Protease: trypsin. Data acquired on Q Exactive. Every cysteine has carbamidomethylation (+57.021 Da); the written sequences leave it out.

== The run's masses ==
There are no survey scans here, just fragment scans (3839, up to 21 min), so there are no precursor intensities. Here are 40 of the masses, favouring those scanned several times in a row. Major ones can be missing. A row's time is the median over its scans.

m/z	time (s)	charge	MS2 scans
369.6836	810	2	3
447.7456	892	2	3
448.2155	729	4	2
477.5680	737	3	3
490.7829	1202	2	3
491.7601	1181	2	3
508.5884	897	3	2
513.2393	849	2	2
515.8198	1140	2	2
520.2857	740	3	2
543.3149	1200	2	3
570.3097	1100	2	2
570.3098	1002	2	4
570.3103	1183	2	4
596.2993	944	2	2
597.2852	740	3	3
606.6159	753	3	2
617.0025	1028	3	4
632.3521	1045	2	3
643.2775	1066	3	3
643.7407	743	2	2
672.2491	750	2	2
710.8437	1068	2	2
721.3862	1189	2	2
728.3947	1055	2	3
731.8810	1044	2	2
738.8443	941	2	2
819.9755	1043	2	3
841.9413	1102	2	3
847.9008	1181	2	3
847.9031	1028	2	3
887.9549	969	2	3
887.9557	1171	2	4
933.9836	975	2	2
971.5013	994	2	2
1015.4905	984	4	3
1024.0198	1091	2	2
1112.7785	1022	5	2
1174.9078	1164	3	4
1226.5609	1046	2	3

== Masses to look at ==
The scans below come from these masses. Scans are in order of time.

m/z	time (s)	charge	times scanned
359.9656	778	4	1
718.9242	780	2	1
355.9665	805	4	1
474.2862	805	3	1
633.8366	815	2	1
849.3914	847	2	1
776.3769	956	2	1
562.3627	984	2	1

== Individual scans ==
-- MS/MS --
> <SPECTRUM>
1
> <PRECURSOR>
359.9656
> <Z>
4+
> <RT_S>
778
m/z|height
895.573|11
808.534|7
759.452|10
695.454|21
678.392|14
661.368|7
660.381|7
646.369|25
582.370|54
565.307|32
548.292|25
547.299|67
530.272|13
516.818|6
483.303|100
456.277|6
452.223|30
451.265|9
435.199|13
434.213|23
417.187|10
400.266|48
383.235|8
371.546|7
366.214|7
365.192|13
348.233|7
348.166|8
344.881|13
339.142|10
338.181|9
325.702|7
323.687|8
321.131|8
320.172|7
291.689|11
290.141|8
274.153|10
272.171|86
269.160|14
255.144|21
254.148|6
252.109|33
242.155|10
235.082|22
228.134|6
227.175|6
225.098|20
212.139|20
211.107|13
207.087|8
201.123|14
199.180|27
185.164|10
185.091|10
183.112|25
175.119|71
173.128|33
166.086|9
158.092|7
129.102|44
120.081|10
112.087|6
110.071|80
Fragment matches: 175.119 is y(1), 272.171 is y(2), 400.266 is y(3), 547.299 is y(4), 274.153 is y(4)++, 646.369 is y(5), 323.687 is y(5)++, 759.452 is y(6), 366.214 is y(9)+++, 227.175 is b(2), 565.307 is b(5), 678.392 is b(6), 158.092 is y(1)-NH3, 255.144 is y(2)-NH3, 383.235 is y(3)-NH3, 483.303 is y(4)-CH4SO, 530.272 is y(4)-NH3, 242.155 is y(4)-CH4SO++, 582.370 is y(5)-CH4SO, 291.689 is y(5)-CH4SO++, 695.454 is y(6)-CH4SO, 808.534 is y(7)-CH4SO, 895.573 is y(8)-CH4SO, 660.381 is b(6)-H2O, 661.368 is b(6)-NH3, 199.180 is a(2), 173.128 is int. SI-CO, 183.112 is int. SI-H2O, 201.123 is int. SI, 207.087 is int. HS-H2O, 225.098 is int. HS, 228.134 is int. LN, 252.109 is int. NH, 320.172 is int. HSI-H2O, 321.131 is int. NHS-H2O, 338.181 is int. HSI, 339.142 is int. NHS, 365.192 is int. LNH, 451.265 is int. HSII, 452.223 is int. LNHS, 110.071 is imm. H, 112.087 is imm. R-NH3
First choice: ILNHSIIVM[Oxidation]KPR (99%)

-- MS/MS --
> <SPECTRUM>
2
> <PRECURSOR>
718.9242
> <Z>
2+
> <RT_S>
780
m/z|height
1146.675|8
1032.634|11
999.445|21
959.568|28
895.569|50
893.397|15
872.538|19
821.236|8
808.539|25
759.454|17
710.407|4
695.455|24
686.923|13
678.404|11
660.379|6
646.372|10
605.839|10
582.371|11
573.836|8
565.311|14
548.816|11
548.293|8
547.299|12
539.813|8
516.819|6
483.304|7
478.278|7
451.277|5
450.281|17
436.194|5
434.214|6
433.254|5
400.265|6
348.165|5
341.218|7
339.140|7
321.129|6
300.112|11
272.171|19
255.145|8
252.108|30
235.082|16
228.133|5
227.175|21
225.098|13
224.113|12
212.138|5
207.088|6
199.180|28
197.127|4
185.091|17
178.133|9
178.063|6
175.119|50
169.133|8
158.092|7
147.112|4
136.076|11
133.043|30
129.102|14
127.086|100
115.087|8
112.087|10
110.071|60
The same neutral mass as scan 1, at another charge and at about the same time. The peaks in common include scan 1's b(2), b(5), y(1), y(2), y(3), y(4), y(5) and y(6).
Fragment matches: 175.119 is y(1), 272.171 is y(2), 400.265 is y(3), 547.299 is y(4), 646.372 is y(5), 759.454 is y(6), 872.538 is y(7), 959.568 is y(8), 548.816 is y(9)++, 605.839 is y(10)++, 227.175 is b(2), 341.218 is b(3), 478.278 is b(4), 565.311 is b(5), 158.092 is y(1)-NH3, 255.145 is y(2)-NH3, 483.304 is y(4)-CH4SO, 582.371 is y(5)-CH4SO, 695.455 is y(6)-CH4SO, 808.539 is y(7)-CH4SO, 895.569 is y(8)-CH4SO, 1032.634 is y(9)-CH4SO, 516.819 is y(9)-CH4SO++, 539.813 is y(9)-H2O++, 1146.675 is y(10)-CH4SO, 573.836 is y(10)-CH4SO++, 660.379 is b(6)-H2O, 199.180 is a(2), 450.281 is a(4), 686.923 is prec-CH4SO++, 710.407 is prec-NH3++, 321.129 is int. NHS-H2O, 339.140 is int. NHS, 110.071 is imm. H, 112.087 is imm. R-NH3
First choice: ILNHSIIVM[Oxidation]KPR (99%)

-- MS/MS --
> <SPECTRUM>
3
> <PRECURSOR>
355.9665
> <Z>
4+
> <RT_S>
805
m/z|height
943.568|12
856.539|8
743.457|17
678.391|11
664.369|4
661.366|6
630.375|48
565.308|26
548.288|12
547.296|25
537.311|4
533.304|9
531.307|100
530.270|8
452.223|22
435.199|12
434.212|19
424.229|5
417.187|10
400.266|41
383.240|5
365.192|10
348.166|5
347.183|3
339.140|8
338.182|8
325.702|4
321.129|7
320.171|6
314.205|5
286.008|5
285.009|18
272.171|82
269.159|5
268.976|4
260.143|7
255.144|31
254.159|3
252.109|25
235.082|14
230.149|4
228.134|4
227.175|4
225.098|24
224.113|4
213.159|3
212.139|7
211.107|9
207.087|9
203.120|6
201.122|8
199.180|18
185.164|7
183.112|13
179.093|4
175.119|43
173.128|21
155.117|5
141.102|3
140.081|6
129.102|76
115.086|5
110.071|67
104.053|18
Relative to scan 1, this peptide measures about 16.00 Da lighter. Shared peaks include scan 1's b(2), b(5), b(6), y(1), y(2) and y(3). Moved by the same mass: that scan's y(4) to 531.307, y(5) to 630.375, y(6) to 743.457.
Fragment matches: 175.119 is y(1), 272.171 is y(2), 400.266 is y(3), 531.307 is y(4), 630.375 is y(5), 743.457 is y(6), 856.539 is y(7), 943.568 is y(8), 227.175 is b(2), 565.308 is b(5), 678.391 is b(6), 254.159 is y(2)-H2O, 255.144 is y(2)-NH3, 383.240 is y(3)-NH3, 547.296 is b(5)-H2O, 661.366 is b(6)-NH3, 199.180 is a(2), 537.311 is a(5), 173.128 is int. SI-CO, 183.112 is int. SI-H2O, 185.164 is int. IV-CO, 201.122 is int. SI, 207.087 is int. HS-H2O, 213.159 is int. IV, 224.113 is int. NH-CO, 225.098 is int. HS, 228.134 is int. LN, 252.109 is int. NH, 260.143 is int. MK, 314.205 is int. SII, 320.171 is int. HSI-H2O, 321.129 is int. NHS-H2O, 338.182 is int. HSI, 339.140 is int. NHS, 365.192 is int. LNH, 452.223 is int. LNHS, 104.053 is imm. M, 110.071 is imm. H
First choice: ILNHSIIVMKPR (99%)

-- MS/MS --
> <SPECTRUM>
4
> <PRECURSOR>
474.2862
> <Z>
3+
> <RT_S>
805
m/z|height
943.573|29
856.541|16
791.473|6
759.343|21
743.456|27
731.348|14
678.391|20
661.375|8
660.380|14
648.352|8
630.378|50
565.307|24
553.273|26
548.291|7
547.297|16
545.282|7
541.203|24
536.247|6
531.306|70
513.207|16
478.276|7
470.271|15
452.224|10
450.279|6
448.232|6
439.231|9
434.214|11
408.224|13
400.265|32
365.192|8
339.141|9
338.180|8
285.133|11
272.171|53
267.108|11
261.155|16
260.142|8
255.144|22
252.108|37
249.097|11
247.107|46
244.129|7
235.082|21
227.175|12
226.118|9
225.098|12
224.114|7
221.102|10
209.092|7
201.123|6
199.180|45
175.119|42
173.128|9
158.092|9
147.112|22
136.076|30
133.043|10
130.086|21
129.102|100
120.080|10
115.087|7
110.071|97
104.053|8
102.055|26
Same neutral mass as scan 3, at another charge and at about the same time. Recurring here: scan 3's y(1), y(2), y(3), y(4), y(5), y(6), y(7) and y(8).
Fragment matches: 175.119 is y(1), 272.171 is y(2), 400.265 is y(3), 531.306 is y(4), 630.378 is y(5), 743.456 is y(6), 856.541 is y(7), 943.573 is y(8), 227.175 is b(2), 478.276 is b(4), 565.307 is b(5), 678.391 is b(6), 791.473 is b(7), 158.092 is y(1)-NH3, 255.144 is y(2)-NH3, 547.297 is b(5)-H2O, 660.380 is b(6)-H2O, 199.180 is a(2), 450.279 is a(4), 173.128 is int. SI-CO, 201.123 is int. SI, 224.114 is int. NH-CO, 225.098 is int. HS, 252.108 is int. NH, 260.142 is int. MK, 338.180 is int. HSI, 339.141 is int. NHS, 365.192 is int. LNH, 452.224 is int. LNHS, 104.053 is imm. M, 110.071 is imm. H
First choice: ILNHSIIVMKPR (99%)

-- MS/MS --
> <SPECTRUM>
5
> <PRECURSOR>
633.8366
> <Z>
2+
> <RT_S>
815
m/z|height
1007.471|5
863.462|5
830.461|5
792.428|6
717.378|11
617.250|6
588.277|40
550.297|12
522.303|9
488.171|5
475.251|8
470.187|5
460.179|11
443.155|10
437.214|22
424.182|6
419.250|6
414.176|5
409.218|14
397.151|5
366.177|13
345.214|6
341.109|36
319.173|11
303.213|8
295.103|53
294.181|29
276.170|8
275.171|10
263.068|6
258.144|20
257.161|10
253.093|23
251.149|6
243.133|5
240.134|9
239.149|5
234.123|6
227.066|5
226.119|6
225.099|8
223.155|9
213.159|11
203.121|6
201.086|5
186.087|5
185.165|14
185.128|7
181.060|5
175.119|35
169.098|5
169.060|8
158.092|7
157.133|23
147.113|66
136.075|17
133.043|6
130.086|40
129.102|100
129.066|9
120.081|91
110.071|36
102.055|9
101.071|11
Fragment matches: 147.113 is y(1), 275.171 is y(2), 475.251 is y(4), 717.378 is y(6), 830.461 is y(7), 185.128 is b(2), 437.214 is b(4), 550.297 is b(5), 792.428 is b(7), 863.462 is b(8), 129.102 is y(1)-H2O, 130.086 is y(1)-NH3, 257.161 is y(2)-H2O, 258.144 is y(2)-NH3, 157.133 is a(2), 409.218 is a(4), 522.303 is a(5), 366.177 is int. IDH, 101.071 is imm. Q, 102.055 is imm. E, 110.071 is imm. H
First choice: AIDHILEAEQK (99%)

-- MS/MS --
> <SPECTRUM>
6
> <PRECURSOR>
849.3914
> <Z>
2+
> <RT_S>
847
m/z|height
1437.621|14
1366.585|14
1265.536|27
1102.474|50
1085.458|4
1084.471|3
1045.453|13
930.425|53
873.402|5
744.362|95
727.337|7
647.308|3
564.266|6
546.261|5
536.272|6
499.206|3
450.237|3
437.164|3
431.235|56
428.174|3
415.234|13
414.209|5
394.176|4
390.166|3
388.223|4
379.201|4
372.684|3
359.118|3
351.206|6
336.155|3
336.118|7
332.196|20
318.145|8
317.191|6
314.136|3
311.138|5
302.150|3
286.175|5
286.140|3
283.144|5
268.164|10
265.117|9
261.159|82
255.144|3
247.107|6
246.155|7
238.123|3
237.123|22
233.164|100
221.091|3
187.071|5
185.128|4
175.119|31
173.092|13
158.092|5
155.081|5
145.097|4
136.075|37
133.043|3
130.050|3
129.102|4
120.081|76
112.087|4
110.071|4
Fragment matches: 175.119 is y(1), 246.155 is y(2), 317.191 is y(3), 431.235 is y(4), 546.261 is y(5), 647.308 is y(6), 744.362 is y(7), 873.402 is y(8), 930.425 is y(9), 1045.453 is y(10), 1102.474 is y(11), 1265.536 is y(12), 1366.585 is y(13), 1437.621 is y(14), 261.159 is b(2), 332.196 is b(3), 158.092 is y(1)-NH3, 414.209 is y(4)-NH3, 727.337 is y(7)-NH3, 1084.471 is y(11)-H2O, 415.234 is b(4)-H2O, 233.164 is a(2), 145.097 is int. AT-CO, 155.081 is int. AT-H2O, 173.092 is int. AT, 185.128 is int. LA, 187.071 is int. GE, 221.091 is int. YG, 237.123 is int. TY-CO, 247.107 is int. TY-H2O, 265.117 is int. TY, 268.164 is int. LAT-H2O, 286.175 is int. LAT, 314.136 is int. PTD, 318.145 is int. ATY-H2O, 336.118 is int. YGD, 336.155 is int. ATY, 359.118 is int. GDGE, 428.174 is int. PTDN, 437.164 is int. TYGD, 112.087 is imm. R-NH3, 120.081 is imm. F, 136.075 is imm. Y
First choice: FLATYGDGEPTDNAAR (99%)

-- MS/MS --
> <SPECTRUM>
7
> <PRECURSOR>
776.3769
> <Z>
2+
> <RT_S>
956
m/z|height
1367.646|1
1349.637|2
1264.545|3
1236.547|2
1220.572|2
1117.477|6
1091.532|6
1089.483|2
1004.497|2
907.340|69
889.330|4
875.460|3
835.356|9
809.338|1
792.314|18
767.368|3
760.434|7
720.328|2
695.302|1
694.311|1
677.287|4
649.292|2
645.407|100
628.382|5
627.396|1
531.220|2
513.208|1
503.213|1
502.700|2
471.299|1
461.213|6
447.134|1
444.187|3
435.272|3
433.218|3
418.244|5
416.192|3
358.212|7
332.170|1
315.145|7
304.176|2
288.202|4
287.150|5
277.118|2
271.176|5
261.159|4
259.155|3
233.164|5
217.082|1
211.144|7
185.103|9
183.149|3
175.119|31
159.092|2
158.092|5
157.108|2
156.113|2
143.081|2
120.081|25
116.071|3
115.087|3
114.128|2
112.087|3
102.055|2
Fragment matches: 175.119 is y(1), 288.202 is y(2), 435.272 is y(3), 645.407 is y(5), 760.434 is y(6), 875.460 is y(7), 1004.497 is y(8), 1091.532 is y(9), 1220.572 is y(10), 1367.646 is y(11), 185.103 is b(1), 332.170 is b(2), 461.213 is b(3), 677.287 is b(5), 792.314 is b(6), 907.340 is b(7), 502.700 is b(8)++, 1117.477 is b(9), 1264.545 is b(10), 158.092 is y(1)-NH3, 271.176 is y(2)-NH3, 418.244 is y(3)-NH3, 628.382 is y(5)-NH3, 1349.637 is y(11)-H2O, 315.145 is b(2)-NH3, 444.187 is b(3)-NH3, 531.220 is b(4)-NH3, 889.330 is b(7)-H2O, 157.108 is a(1), 304.176 is a(2), 433.218 is a(3), 649.292 is a(5), 1089.483 is a(9), 1236.547 is a(10), 767.368 is prec-H2O++, 183.149 is int. PL-CO, 211.144 is int. PL, 217.082 is int. ES, 233.164 is int. LF-CO, 261.159 is int. LF, 277.118 is int. FE, 358.212 is int. PLF, 447.134 is int. SEDD, 471.299 is int. PLFL, 102.055 is imm. E, 112.087 is imm. R-NH3, 120.081 is imm. F
First choice: [Formyl]-RFESEDDPLFLR (90%)

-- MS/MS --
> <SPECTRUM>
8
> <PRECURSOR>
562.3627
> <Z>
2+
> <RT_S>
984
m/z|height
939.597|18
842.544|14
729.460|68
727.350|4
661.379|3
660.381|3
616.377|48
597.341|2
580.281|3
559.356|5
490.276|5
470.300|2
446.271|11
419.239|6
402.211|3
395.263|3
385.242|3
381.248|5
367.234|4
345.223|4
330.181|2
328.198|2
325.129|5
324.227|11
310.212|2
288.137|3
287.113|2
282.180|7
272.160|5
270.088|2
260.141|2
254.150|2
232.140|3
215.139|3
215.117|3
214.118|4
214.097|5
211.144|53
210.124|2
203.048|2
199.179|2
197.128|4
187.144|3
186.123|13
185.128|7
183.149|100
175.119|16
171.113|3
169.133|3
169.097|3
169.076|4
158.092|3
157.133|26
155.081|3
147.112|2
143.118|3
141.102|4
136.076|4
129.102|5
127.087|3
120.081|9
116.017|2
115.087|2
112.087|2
Fragment matches: 175.119 is y(1), 232.140 is y(2), 345.223 is y(3), 446.271 is y(4), 559.356 is y(5), 616.377 is y(6), 729.460 is y(7), 842.544 is y(8), 939.597 is y(9), 470.300 is y(9)++, 185.128 is b(2), 282.180 is b(3), 395.263 is b(4), 158.092 is y(1)-NH3, 328.198 is y(3)-NH3, 157.133 is a(2), 143.118 is int. LG-CO, 171.113 is int. LG, 183.149 is int. LP-CO, 187.144 is int. IT-CO, 197.128 is int. IT-H2O, 211.144 is int. LP, 215.139 is int. IT, 254.150 is int. GIT-H2O, 272.160 is int. GIT, 324.227 is int. LPI, 381.248 is int. PILG, 385.242 is int. LGIT, 112.087 is imm. R-NH3
First choice: ALPILGITIGR (99%)

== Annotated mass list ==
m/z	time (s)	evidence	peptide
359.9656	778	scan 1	ILNHSIIVM[Oxidation]KPR
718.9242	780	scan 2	ILNHSIIVM[Oxidation]KPR
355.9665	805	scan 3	ILNHSIIVMKPR
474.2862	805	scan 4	ILNHSIIVMKPR
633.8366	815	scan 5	AIDHILEAEQK
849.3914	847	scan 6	FLATYGDGEPTDNAAR
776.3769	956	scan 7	[Formyl]-RFESEDDPLFLR
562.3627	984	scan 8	ALPILGITIGR